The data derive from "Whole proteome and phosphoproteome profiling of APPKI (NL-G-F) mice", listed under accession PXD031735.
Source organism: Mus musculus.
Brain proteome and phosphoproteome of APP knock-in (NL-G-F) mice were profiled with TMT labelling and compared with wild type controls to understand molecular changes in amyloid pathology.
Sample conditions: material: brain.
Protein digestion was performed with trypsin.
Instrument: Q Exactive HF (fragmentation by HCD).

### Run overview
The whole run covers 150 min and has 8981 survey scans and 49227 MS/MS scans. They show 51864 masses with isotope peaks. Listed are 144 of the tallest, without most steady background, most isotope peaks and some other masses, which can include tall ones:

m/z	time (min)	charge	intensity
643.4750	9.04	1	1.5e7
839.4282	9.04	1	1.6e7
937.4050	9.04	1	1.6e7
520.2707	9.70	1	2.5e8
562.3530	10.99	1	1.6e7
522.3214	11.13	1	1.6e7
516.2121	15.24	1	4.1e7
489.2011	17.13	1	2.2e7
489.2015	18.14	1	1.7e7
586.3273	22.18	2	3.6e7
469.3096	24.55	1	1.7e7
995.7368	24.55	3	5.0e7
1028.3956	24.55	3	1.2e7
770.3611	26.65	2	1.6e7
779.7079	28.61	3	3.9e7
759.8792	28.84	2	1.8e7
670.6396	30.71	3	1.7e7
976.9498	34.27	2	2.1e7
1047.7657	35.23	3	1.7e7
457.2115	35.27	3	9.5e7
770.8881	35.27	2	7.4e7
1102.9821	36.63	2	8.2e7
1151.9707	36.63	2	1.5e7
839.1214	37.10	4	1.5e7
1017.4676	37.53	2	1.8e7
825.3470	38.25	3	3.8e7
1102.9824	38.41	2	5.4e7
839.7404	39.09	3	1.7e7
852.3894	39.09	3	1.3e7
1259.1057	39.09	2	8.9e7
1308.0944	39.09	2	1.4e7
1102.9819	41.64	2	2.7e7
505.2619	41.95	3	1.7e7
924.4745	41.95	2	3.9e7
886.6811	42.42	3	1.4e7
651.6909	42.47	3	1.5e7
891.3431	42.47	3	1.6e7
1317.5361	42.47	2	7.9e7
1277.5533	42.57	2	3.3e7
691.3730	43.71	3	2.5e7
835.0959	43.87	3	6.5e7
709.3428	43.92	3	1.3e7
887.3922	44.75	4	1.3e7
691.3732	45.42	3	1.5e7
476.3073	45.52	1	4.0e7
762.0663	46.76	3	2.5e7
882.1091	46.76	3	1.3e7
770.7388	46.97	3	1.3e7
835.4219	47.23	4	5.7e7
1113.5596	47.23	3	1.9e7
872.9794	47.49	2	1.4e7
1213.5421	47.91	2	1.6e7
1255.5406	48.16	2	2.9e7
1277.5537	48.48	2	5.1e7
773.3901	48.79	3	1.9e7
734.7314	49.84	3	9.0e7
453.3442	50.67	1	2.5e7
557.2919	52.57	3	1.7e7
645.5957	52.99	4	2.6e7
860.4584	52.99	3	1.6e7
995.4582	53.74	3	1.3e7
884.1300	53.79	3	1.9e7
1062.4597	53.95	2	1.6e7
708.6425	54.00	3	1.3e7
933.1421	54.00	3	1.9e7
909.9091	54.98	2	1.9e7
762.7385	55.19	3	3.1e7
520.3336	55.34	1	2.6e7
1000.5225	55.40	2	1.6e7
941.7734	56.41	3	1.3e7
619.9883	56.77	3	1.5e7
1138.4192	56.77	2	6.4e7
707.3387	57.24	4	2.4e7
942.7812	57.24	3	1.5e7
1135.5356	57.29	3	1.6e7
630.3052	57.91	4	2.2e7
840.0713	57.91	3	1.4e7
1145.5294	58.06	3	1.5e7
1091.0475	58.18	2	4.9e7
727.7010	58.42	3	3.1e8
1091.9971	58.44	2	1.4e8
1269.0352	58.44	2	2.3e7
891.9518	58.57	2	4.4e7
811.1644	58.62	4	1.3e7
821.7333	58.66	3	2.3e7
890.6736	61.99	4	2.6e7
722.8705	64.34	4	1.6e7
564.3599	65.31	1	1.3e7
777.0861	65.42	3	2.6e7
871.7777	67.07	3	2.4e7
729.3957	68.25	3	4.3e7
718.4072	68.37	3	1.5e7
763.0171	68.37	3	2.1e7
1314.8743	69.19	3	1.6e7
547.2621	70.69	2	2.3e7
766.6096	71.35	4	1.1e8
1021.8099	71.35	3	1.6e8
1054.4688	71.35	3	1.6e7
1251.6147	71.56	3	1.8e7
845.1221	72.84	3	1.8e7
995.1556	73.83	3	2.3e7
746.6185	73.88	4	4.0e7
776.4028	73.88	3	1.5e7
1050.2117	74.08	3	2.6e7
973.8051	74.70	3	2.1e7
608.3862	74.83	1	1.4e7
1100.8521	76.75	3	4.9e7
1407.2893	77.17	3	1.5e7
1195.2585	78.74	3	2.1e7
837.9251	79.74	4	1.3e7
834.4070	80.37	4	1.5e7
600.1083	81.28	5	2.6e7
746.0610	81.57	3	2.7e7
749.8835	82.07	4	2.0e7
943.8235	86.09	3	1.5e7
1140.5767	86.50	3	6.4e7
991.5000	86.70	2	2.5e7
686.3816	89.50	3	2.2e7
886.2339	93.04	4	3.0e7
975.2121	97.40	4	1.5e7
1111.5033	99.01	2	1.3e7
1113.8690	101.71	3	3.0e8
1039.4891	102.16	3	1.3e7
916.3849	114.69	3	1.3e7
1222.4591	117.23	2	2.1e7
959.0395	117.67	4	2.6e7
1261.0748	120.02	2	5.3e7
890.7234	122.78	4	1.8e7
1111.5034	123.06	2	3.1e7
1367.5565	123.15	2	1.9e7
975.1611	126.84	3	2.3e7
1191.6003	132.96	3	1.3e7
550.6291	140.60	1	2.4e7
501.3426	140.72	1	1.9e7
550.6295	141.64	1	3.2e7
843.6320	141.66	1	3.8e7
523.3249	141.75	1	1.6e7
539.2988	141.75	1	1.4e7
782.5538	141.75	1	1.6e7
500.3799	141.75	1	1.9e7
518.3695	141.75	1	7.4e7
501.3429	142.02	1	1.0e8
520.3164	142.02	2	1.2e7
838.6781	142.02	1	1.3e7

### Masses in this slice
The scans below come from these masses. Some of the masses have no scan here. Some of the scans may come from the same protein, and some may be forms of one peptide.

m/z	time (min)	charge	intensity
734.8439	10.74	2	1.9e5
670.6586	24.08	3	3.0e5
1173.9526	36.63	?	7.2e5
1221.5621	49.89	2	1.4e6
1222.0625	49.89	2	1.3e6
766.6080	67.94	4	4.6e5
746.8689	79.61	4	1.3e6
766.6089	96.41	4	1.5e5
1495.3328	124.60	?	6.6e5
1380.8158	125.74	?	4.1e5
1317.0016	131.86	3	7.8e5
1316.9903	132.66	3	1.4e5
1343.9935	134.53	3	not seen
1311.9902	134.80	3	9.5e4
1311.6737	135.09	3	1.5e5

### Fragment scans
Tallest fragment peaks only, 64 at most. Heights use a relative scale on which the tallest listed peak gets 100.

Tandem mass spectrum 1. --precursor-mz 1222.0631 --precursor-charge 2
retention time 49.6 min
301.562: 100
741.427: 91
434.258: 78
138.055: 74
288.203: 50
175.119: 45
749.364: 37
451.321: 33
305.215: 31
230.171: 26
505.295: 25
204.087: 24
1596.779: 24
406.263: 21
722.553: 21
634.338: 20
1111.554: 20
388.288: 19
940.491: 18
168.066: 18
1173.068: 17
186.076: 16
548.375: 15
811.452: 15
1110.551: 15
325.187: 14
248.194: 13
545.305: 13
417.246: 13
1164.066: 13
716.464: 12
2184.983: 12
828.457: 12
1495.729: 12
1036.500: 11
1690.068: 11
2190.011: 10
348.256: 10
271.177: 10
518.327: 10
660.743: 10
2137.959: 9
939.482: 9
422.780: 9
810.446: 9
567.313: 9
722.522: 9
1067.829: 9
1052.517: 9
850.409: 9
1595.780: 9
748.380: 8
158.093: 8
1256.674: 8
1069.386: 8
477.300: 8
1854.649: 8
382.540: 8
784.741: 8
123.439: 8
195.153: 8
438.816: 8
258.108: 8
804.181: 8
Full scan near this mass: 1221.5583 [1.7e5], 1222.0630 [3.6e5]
Labelled peaks: 741.427 [y6]; 434.258 [b1]; 288.203 [y2]; 175.119 [y1]; 749.364 [b4]; 305.215 [tag ion]; 505.295 [b2]; 1596.779 [y15-H3PO4 iso1]; 406.263 [a1]; 634.338 [b3]; 1111.554 [y10-H2O iso1]; 940.491 [y8-H2O iso1]; 811.452 [y7-H2O iso1]; 1110.551 [y10-H2O]; 325.187 [PVQ internal]; 545.305 [y4]; 417.246 [y3]; 828.457 [y7]; 1495.729 [y14-NH3]; 271.177 [y2-NH3]; 939.482 [y8-H2O]; 810.446 [y7-H2O]; 567.313 [PVQEL internal]; 1595.780 [y15-H3PO4]; 158.093 [y1-NH3]; 477.300 [a2]; 258.108 [QE internal]
Call: [TMTpro]-EAEN[Deamidated]T[Phospho]ANQAGNESPVQELR via the M+1 peak (probable, 85%)

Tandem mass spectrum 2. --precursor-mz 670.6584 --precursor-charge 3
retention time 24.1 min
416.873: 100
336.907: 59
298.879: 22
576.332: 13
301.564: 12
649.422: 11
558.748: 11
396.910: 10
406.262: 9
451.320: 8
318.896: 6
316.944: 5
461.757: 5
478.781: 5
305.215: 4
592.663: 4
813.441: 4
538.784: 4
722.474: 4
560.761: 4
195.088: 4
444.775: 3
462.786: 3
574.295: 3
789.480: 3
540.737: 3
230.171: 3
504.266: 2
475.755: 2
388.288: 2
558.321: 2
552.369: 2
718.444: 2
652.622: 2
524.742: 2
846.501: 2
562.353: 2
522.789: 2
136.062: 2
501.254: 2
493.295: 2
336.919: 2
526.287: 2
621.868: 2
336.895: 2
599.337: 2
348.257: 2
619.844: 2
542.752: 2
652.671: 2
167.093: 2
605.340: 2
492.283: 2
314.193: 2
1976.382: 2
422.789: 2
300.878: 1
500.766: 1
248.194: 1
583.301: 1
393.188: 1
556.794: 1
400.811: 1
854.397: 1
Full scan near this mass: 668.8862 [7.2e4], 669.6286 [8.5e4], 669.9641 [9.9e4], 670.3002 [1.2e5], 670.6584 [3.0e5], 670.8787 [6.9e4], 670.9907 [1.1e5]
Labelled peaks: 576.332 [b3-H3PO4]; 649.422 [y3]; 406.262 [b1]; 451.320 [y1]; 305.215 [tag ion]; 789.480 [y5-H3PO4]; 552.369 [y2]; 718.444 [y4-H3PO4]; 524.742 [b7-H2O^2]; 846.501 [y6-H3PO4]; 493.295 [b2]; 619.844 [y10-H3PO4^2]; 492.283 [y7-H3PO4^2]; 854.397 [b5-H2O]
Call: [TMTpro]-TST[Phospho]PTGHGAS[Phospho]PTK[TMTpro] (confident, 98%)

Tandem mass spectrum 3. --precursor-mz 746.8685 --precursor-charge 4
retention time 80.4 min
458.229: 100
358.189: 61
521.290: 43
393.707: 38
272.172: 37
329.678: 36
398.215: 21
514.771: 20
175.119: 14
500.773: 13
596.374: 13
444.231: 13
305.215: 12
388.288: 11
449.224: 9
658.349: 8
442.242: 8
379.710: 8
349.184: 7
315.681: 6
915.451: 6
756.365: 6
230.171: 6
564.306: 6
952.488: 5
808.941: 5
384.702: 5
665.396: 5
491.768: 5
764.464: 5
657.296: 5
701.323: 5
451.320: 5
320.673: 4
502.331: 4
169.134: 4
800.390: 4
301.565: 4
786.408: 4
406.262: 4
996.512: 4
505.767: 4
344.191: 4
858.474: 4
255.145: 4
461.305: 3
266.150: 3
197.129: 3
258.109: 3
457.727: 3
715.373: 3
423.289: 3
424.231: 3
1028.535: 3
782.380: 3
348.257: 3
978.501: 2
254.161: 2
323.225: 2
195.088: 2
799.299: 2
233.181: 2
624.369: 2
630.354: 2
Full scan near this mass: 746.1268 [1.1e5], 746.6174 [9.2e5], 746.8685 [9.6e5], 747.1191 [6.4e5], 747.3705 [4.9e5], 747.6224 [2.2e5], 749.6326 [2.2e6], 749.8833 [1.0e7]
Labelled peaks: 458.229 [b6^2]; 358.189 [b4^2]; 521.290 [b2]; 393.707 [b5^2]; 272.172 [y2]; 329.678 [b3^2]; 514.771 [b7^2]; 175.119 [y1]; 596.374 [YK[TMTpro] internal]; 305.215 [tag ion]; 449.224 [b6-H2O^2]; 658.349 [b3]; 442.242 [y4-H3PO4]; 349.184 [b4-H2O^2]; 915.451 [b6]; 564.306 [b8^2]; 384.702 [b5-H2O^2]; 701.323 [y7-H3PO4]; 320.673 [b3-H2O^2]; 169.134 [PV-CO internal]; 800.390 [y8-H3PO4]; 786.408 [b5]; 406.262 [b1]; 996.512 [y10-H3PO4]; 505.767 [b7-H2O^2]; 255.145 [y2-NH3]; 197.129 [PV internal]; 258.109 [GAE internal]; 715.373 [b4]; 1028.535 [b7]; 254.161 [y2-H2O]; 195.088 [HG internal]; 799.299 [y7]; 630.354 [a3]
Call: [TMTpro]-TDHGAEIVYK[TMTpro]S[Phospho]PVVSGDTS[Phospho]PR via the M+1 peak (likely, 80%); else [TMTpro]-TDHGAEIVY[Phospho]K[TMTpro]SPVVSGDTS[Phospho]PR via the M+1 peak (unlikely, 10%)
Same sequence; the site is what is uncertain.

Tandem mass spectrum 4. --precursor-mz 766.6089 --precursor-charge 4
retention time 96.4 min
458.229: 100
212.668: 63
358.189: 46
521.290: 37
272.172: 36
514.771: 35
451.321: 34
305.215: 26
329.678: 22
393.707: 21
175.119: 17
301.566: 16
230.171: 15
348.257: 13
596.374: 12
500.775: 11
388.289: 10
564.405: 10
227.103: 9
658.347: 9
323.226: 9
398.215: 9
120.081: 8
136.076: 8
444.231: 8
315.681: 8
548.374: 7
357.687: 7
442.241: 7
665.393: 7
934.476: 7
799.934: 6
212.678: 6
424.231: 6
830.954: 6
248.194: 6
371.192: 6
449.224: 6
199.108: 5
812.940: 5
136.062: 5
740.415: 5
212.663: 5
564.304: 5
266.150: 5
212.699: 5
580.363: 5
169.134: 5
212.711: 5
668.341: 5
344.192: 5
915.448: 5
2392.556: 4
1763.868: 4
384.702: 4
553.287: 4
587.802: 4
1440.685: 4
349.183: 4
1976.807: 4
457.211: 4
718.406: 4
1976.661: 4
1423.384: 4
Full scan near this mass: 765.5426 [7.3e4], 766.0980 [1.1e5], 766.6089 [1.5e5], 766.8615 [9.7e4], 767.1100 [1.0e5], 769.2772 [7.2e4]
Labelled peaks: 458.229 [b6^2]; 358.189 [b4^2]; 521.290 [b2]; 272.172 [y2]; 514.771 [b7^2]; 305.215 [tag ion]; 329.678 [b3^2]; 393.707 [b5^2]; 175.119 [y1]; 596.374 [YK[TMTpro] internal]; 658.347 [b3]; 136.076 [Y immonium]; 442.241 [y4-H3PO4]; 371.192 [GAEI internal]; 449.224 [b6-H2O^2]; 564.304 [b8^2]; 915.448 [b6]; 384.702 [b5-H2O^2]; 349.183 [b4-H2O^2]
Call: [TMTpro]-TDHGAEIVYK[TMTpro]S[Phospho]PVVS[Phospho]GDTS[Phospho]PR (possible, 50%); else [TMTpro]-TDHGAEIVY[Phospho]K[TMTpro]SPVVS[Phospho]GDTS[Phospho]PR (unlikely, 20%); else [TMTpro]-TDHGAEIVY[Phospho]K[TMTpro]S[Phospho]PVVSGDTS[Phospho]PR (unlikely, 10%); else [TMTpro]-TDHGAEIVYK[TMTpro]S[Phospho]PVVS[Phospho]GDT[Phospho]SPR (unlikely, 5%)
Same sequence; the site is what is uncertain.

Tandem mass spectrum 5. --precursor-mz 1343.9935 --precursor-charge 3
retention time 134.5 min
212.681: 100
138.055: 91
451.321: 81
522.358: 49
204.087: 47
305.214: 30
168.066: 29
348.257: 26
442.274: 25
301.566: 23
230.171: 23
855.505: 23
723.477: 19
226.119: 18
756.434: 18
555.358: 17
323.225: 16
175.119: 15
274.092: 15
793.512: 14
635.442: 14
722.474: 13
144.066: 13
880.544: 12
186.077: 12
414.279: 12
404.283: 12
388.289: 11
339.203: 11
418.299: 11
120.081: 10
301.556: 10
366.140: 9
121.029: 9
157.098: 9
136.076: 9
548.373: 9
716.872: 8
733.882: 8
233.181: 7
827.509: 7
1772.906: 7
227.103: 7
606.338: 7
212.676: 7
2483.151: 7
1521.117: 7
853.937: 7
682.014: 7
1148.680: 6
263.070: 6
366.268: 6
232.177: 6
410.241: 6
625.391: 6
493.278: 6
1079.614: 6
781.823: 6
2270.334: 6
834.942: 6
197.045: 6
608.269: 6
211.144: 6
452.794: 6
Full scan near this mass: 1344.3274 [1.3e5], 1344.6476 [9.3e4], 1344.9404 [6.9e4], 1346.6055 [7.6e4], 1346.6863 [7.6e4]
Labelled peaks: 451.321 [y1]; 522.358 [y2]; 305.214 [tag ion]; 442.274 [b1]; 855.505 [b5]; 723.477 [y4 iso1]; 756.434 [b4]; 555.358 [b2]; 793.512 [y5]; 635.442 [y3]; 722.474 [y4]; 880.544 [y6]; 414.279 [a1]; 339.203 [PQL internal]; 827.509 [a5]; 410.241 [PQLA internal]
Call: [TMTpro]-HLSNVSS[Phospho]TGSIDM[Oxidation]VDS[Phospho]PQLATLADEVSASLAK[TMTpro] via the M+2 peak (unlikely, 20%); else [TMTpro]-HLSNVS[Phospho]STGSIDM[Oxidation]VDS[Phospho]PQLATLADEVSASLAK[TMTpro] via the M+2 peak (unlikely, 15%); else [TMTpro]-HLSNVSSTGS[Phospho]IDM[Oxidation]VDS[Phospho]PQLATLADEVSASLAK[TMTpro] via the M+2 peak (unlikely, 10%); else [TMTpro]-HLSNVSST[Phospho]GSIDM[Oxidation]VDS[Phospho]PQLATLADEVSASLAK[TMTpro] via the M+2 peak (unlikely, 10%)
Same sequence; the site is what is uncertain.

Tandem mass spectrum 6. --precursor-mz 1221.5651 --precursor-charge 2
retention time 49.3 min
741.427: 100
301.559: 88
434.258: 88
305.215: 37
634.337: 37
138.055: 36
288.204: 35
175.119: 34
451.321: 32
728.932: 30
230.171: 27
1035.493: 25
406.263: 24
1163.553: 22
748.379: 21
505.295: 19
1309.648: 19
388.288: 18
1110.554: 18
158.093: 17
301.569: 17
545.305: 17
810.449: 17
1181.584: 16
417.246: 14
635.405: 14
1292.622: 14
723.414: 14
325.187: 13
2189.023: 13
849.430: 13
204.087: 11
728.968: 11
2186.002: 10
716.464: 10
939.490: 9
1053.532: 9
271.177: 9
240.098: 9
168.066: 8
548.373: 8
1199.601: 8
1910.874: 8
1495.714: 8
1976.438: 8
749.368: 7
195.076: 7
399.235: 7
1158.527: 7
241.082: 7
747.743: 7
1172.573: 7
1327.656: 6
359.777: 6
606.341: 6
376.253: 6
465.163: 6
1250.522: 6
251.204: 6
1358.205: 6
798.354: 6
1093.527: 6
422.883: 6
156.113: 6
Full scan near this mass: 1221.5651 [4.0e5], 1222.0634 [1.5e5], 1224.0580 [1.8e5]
Labelled peaks: 741.427 [y6]; 434.258 [b1]; 305.215 [tag ion]; 634.337 [b3]; 288.204 [y2]; 175.119 [y1]; 406.263 [a1]; 748.379 [b4]; 505.295 [b2]; 1309.648 [y12-H3PO4]; 1110.554 [y10-H3PO4]; 158.093 [y1-NH3]; 545.305 [y4]; 810.449 [y7-H3PO4]; 1181.584 [y11-H3PO4]; 417.246 [y3]; 723.414 [y6-H2O]; 325.187 [PVQ internal]; 849.430 [b5]; 939.490 [y8-H3PO4]; 1053.532 [y9-H3PO4]; 271.177 [y2-NH3]; 399.235 [y3-H2O]; 606.341 [a3]
Call: [TMTpro]-EAENTANQAGNES[Phospho]PVQELR via the M+1 peak (confident, 99%)

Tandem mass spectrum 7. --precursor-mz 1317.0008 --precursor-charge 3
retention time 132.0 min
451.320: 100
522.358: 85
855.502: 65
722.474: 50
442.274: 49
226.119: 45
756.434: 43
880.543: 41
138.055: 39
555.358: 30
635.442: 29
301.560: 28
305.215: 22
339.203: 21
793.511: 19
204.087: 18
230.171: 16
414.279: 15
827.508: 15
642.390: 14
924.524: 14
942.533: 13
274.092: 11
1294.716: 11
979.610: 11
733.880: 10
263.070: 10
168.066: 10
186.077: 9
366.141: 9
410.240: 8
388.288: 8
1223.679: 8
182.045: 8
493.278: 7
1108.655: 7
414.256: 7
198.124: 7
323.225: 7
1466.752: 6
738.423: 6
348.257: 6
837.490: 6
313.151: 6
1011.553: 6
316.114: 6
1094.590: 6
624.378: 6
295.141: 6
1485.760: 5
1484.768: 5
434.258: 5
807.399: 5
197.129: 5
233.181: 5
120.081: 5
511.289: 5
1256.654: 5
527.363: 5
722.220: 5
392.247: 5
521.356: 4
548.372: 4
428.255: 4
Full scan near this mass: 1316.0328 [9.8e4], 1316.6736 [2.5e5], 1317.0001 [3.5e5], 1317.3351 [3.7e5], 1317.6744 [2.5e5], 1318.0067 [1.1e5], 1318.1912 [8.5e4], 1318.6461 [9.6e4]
Labelled peaks: 451.320 [y1]; 522.358 [y2]; 855.502 [b5]; 722.474 [y4]; 442.274 [b1]; 226.119 [PQ internal]; 756.434 [b4]; 880.543 [y6]; 555.358 [b2]; 635.442 [y3]; 305.215 [tag ion]; 339.203 [PQL internal]; 793.511 [y5]; 414.279 [a1]; 827.508 [a5]; 642.390 [b3]; 924.524 [b6-H2O]; 942.533 [b6]; 1294.716 [y10]; 979.610 [y7]; 263.070 [DM[Oxidation] internal]; 410.240 [PQLA internal]; 1223.679 [y9]; 1108.655 [y8]; 198.124 [PQ-CO internal]; 738.423 [b4-H2O]; 837.490 [b5-H2O]; 1011.553 [b7-H2O]; 316.114 [ADE internal]; 624.378 [b3-H2O]; 1485.760 [b12-NH3]; 1484.768 [b12-H2O]; 511.289 [PQLAT internal]; 1256.654 [b10-H2O]; 527.363 [a2]; 428.255 [b5^2]
Call: [TMTpro]-HLSNVSSTGSIDM[Oxidation]VDS[Phospho]PQLATLADEVSASLAK[TMTpro] via the M+1 peak (possible, 60%); else [TMTpro]-HLSNVSSTGS[Phospho]IDM[Oxidation]VDSPQLATLADEVSASLAK[TMTpro] via the M+1 peak (unlikely, 10%); else [TMTpro]-HLSNVSS[Phospho]TGSIDM[Oxidation]VDSPQLATLADEVSASLAK[TMTpro] via the M+1 peak (unlikely, 10%); else [TMTpro]-HLSNVSST[Phospho]GSIDM[Oxidation]VDSPQLATLADEVSASLAK[TMTpro] via the M+1 peak (unlikely, 10%)
Same sequence; the site is what is uncertain.

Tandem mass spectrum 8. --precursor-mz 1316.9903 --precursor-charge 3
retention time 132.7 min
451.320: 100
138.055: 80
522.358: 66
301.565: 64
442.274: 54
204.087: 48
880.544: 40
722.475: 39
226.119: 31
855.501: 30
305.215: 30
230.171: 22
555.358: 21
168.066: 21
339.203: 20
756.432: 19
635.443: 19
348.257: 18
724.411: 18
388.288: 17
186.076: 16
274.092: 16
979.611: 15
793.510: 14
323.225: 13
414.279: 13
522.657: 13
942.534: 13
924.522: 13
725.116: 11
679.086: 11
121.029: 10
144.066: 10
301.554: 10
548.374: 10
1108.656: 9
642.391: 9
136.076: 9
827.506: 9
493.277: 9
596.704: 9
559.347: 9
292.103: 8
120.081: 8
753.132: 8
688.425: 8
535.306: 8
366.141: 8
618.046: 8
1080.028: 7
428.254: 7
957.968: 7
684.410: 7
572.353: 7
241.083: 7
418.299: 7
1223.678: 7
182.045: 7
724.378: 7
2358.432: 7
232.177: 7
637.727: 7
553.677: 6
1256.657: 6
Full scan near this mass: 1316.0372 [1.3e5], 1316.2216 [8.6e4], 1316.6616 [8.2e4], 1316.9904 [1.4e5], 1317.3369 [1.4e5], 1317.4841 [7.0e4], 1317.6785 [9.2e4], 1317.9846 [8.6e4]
Labelled peaks: 451.320 [y1]; 522.358 [y2]; 442.274 [b1]; 880.544 [y6]; 722.475 [y4]; 226.119 [PQ internal]; 855.501 [b5]; 305.215 [tag ion]; 555.358 [b2]; 339.203 [PQL internal]; 756.432 [b4]; 635.443 [y3]; 979.611 [y7]; 793.510 [y5]; 414.279 [a1]; 942.534 [b6]; 924.522 [b6-H2O]; 1108.656 [y8]; 642.391 [b3]; 827.506 [a5]; 428.254 [b5^2]; 1223.678 [y9]; 1256.657 [b10-H2O]
Call: [TMTpro]-HLSNVSSTGSIDM[Oxidation]VDS[Phospho]PQLATLADEVSASLAK[TMTpro] via the M+1 peak (possible, 40%); else [TMTpro]-HLSNVSS[Phospho]TGSIDM[Oxidation]VDSPQ[Deamidated]LATLADEVSASLAK[TMTpro] (unlikely, 25%); else [TMTpro]-HLSNVSSTGSIDM[Oxidation]VDSPQLAT[Phospho]LADEVSASLAK[TMTpro] via the M+1 peak (unlikely, 5%); else [TMTpro]-HLSNVSSTGS[Phospho]IDM[Oxidation]VDSPQLATLADEVSASLAK[TMTpro] via the M+1 peak (unlikely, 5%)

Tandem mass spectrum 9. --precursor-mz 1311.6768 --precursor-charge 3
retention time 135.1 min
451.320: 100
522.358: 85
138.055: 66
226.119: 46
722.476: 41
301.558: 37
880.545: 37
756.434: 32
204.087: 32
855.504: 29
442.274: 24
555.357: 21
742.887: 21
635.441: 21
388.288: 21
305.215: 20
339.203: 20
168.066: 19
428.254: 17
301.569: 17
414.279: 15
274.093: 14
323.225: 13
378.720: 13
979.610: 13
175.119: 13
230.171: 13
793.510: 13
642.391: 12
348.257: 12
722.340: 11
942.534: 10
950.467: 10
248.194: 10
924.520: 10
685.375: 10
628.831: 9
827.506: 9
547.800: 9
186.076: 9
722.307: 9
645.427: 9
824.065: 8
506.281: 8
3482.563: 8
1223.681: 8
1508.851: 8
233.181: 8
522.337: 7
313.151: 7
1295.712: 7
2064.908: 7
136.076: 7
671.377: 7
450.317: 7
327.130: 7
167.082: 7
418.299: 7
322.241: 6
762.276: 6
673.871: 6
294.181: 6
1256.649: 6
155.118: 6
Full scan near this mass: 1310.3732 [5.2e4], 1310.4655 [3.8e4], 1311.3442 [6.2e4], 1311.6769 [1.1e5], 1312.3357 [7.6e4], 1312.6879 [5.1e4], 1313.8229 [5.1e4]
Labelled peaks: 451.320 [y1]; 522.358 [y2]; 226.119 [PQ internal]; 722.476 [y4]; 880.545 [y6]; 756.434 [b4]; 855.504 [b5]; 442.274 [b1]; 555.357 [b2]; 742.887 [b12-H3PO4^2]; 635.441 [y3]; 305.215 [tag ion]; 339.203 [PQL internal]; 428.254 [b5^2]; 414.279 [a1]; 378.720 [b4^2]; 979.610 [y7]; 793.510 [y5]; 642.391 [b3]; 942.534 [b6]; 924.520 [b6-H2O]; 685.375 [b11-H3PO4^2]; 628.831 [b10-H3PO4^2]; 827.506 [a5]; 506.281 [b7-H3PO4^2]; 1223.681 [y9]; 1508.851 [y12]; 313.151 [SPQ internal]; 1256.649 [b10-H3PO4]
Call: [TMTpro]-HLSNVSS[Phospho]TGSIDMVDSPQLATLADEVSASLAK[TMTpro] via the M+1 peak (likely, 75%); else [TMTpro]-HLSNVSSTGS[Phospho]IDMVDSPQLATLADEVSASLAK[TMTpro] via the M+1 peak (unlikely, 5%); else [TMTpro]-HLSNVSST[Phospho]GSIDMVDSPQLATLADEVSASLAK[TMTpro] via the M+1 peak (unlikely, 5%)
Same sequence; the site is what is uncertain.

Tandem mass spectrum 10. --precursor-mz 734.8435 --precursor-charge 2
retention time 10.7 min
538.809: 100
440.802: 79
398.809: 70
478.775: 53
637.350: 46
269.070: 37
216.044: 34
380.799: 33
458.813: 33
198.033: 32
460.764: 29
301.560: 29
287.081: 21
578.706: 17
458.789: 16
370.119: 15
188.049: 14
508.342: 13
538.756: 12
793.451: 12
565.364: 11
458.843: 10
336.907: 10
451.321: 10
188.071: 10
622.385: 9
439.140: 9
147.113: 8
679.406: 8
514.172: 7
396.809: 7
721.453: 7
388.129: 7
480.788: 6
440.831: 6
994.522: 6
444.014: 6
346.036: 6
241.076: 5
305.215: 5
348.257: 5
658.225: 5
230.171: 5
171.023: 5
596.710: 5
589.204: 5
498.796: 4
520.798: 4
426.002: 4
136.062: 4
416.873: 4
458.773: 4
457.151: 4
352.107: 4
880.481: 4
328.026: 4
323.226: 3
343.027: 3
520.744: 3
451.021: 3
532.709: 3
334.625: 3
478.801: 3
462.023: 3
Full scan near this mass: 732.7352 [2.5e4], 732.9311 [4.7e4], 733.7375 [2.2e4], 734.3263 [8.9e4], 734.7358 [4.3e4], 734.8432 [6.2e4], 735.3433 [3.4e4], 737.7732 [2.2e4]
Labelled peaks: 565.364 [y2]; 451.321 [y1]; 622.385 [y3]; 679.406 [y4]; 305.215 [tag ion]
Call: [TMTpro]-T[Phospho]HS[Phospho]GGNK[TMTpro] (unlikely, 35%)

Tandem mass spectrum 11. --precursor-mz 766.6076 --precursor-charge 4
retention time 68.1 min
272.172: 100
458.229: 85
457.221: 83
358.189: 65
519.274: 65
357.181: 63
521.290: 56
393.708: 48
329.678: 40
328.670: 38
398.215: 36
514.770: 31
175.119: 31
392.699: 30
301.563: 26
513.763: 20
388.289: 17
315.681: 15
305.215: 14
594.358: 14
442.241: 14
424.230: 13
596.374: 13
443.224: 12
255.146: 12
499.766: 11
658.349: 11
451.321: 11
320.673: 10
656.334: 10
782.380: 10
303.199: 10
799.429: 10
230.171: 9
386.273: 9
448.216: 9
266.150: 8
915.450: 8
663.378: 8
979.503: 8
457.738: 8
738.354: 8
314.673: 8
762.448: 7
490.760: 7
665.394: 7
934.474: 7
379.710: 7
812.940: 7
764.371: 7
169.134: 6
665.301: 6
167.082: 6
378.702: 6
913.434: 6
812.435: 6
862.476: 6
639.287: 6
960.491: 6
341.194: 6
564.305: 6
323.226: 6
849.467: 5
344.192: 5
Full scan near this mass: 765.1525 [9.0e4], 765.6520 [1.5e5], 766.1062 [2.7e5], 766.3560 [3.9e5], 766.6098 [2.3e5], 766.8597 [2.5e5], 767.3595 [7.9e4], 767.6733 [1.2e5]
Labelled peaks: 272.172 [y2]; 458.229 [b6^2]; 358.189 [b4^2]; 521.290 [b2]; 393.708 [b5^2]; 329.678 [b3^2]; 514.770 [b7^2]; 175.119 [y1]; 305.215 [tag ion]; 442.241 [y4-H3PO4]; 596.374 [YK[TMTpro] internal]; 255.146 [y2-NH3]; 658.349 [b3]; 320.673 [b3-H2O^2]; 915.450 [b6]; 341.194 [y3-H3PO4]; 564.305 [b8^2]
Call: [TMTpro]-TDHGAEIVYK[TMTpro]S[Phospho]PVVS[Phospho]GDTS[Phospho]PR (possible, 50%); else [TMTpro]-TDHGAEIVY[Phospho]K[TMTpro]SPVVS[Phospho]GDTS[Phospho]PR (unlikely, 30%); else [TMTpro]-TDHGAEIVY[Phospho]K[TMTpro]S[Phospho]PVVSGDTS[Phospho]PR (unlikely, 10%)
Same sequence; the site is what is uncertain.

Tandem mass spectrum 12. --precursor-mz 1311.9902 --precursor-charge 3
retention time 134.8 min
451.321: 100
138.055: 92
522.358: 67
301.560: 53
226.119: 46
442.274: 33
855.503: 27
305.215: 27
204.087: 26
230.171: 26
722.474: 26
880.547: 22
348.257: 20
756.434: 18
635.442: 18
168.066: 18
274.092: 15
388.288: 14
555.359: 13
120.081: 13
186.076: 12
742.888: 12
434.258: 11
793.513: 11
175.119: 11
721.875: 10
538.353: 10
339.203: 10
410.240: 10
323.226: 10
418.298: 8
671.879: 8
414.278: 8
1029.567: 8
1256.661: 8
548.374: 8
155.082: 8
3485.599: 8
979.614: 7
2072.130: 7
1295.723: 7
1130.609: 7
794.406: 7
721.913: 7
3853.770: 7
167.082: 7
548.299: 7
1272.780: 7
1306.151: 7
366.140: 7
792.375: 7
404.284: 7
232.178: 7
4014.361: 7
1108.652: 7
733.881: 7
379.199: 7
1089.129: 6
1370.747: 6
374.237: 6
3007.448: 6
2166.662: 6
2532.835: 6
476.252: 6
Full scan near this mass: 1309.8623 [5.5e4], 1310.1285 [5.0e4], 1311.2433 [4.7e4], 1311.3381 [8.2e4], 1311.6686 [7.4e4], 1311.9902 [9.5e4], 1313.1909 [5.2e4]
Labelled peaks: 451.321 [y1]; 522.358 [y2]; 442.274 [b1]; 855.503 [b5]; 305.215 [tag ion]; 722.474 [y4]; 880.547 [y6]; 756.434 [b4]; 635.442 [y3]; 555.359 [b2]; 742.888 [b12-H3PO4^2]; 793.513 [y5]; 339.203 [PQL internal]; 410.240 [PQLA internal]; 414.278 [a1]; 1029.567 [b7]; 1256.661 [b10-H3PO4]; 979.614 [y7]; 1130.609 [b8]; 1108.652 [y8]
Call: [TMTpro]-HLSNVSSTGS[Phospho]IDMVDSPQLATLADEVSASLAK[TMTpro] via the M+2 peak (possible, 40%); else [TMTpro]-HLSNVSSTGS[Phospho]IDMVDSPQ[Deamidated]LATLADEVSASLAK[TMTpro] via the M+1 peak (possible, 40%); else [TMTpro]-HLSNVSSTGSIDMVDS[Phospho]PQLATLADEVSASLAK[TMTpro] via the M+2 peak (unlikely, 10%)

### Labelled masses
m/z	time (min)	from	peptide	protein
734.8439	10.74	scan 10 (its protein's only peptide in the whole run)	[TMTpro]-T[Phospho]HS[Phospho]GGNK[TMTpro] (only a guess)	Zfyve1, if the peptide is right (rests on one peptide)
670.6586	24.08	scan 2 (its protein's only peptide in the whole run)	[TMTpro]-TST[Phospho]PTGHGAS[Phospho]PTK[TMTpro]	Dagla (rests on one peptide)
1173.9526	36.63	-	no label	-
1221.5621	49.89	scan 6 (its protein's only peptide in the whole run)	[TMTpro]-EAENTANQAGNES[Phospho]PVQELR via the M+1 peak	Wdr44 (rests on one peptide)
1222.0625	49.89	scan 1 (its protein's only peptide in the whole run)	[TMTpro]-EAEN[Deamidated]T[Phospho]ANQAGNESPVQELR via the M+1 peak	Wdr44 (rests on one peptide)
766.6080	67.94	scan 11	[TMTpro]-TDHGAEIVYK[TMTpro]S[Phospho]PVVS[Phospho]GDTS[Phospho]PR (site uncertain)	Mapt
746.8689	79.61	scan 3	[TMTpro]-TDHGAEIVYK[TMTpro]S[Phospho]PVVSGDTS[Phospho]PR via the M+1 peak (site uncertain)	Mapt
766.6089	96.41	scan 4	[TMTpro]-TDHGAEIVYK[TMTpro]S[Phospho]PVVS[Phospho]GDTS[Phospho]PR (site uncertain)	Mapt
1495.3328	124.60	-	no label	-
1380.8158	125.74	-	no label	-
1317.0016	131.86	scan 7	[TMTpro]-HLSNVSSTGSIDM[Oxidation]VDS[Phospho]PQLATLADEVSASLAK[TMTpro] via the M+1 peak (site uncertain)	Mapt
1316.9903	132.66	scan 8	[TMTpro]-HLSNVSSTGSIDM[Oxidation]VDS[Phospho]PQLATLADEVSASLAK[TMTpro] via the M+1 peak (only a guess)	Mapt, if the peptide is right
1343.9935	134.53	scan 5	[TMTpro]-HLSNVSS[Phospho]TGSIDM[Oxidation]VDS[Phospho]PQLATLADEVSASLAK[TMTpro] via the M+2 peak (only a guess)	Mapt, if the peptide is right
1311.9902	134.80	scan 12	[TMTpro]-HLSNVSSTGS[Phospho]IDMVDSPQLATLADEVSASLAK[TMTpro] via the M+2 peak (modification uncertain)	Mapt
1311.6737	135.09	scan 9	[TMTpro]-HLSNVSS[Phospho]TGSIDMVDSPQLATLADEVSASLAK[TMTpro] via the M+1 peak (site uncertain)	Mapt

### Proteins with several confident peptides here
- Scans 3, 4, 7, 9, 11 and 12: 2 peptides of Microtubule-associated protein tau (Mapt, P10637). These scans cover residues 678-730 of its 733 residues. Scans 5 and 8 may belong here too.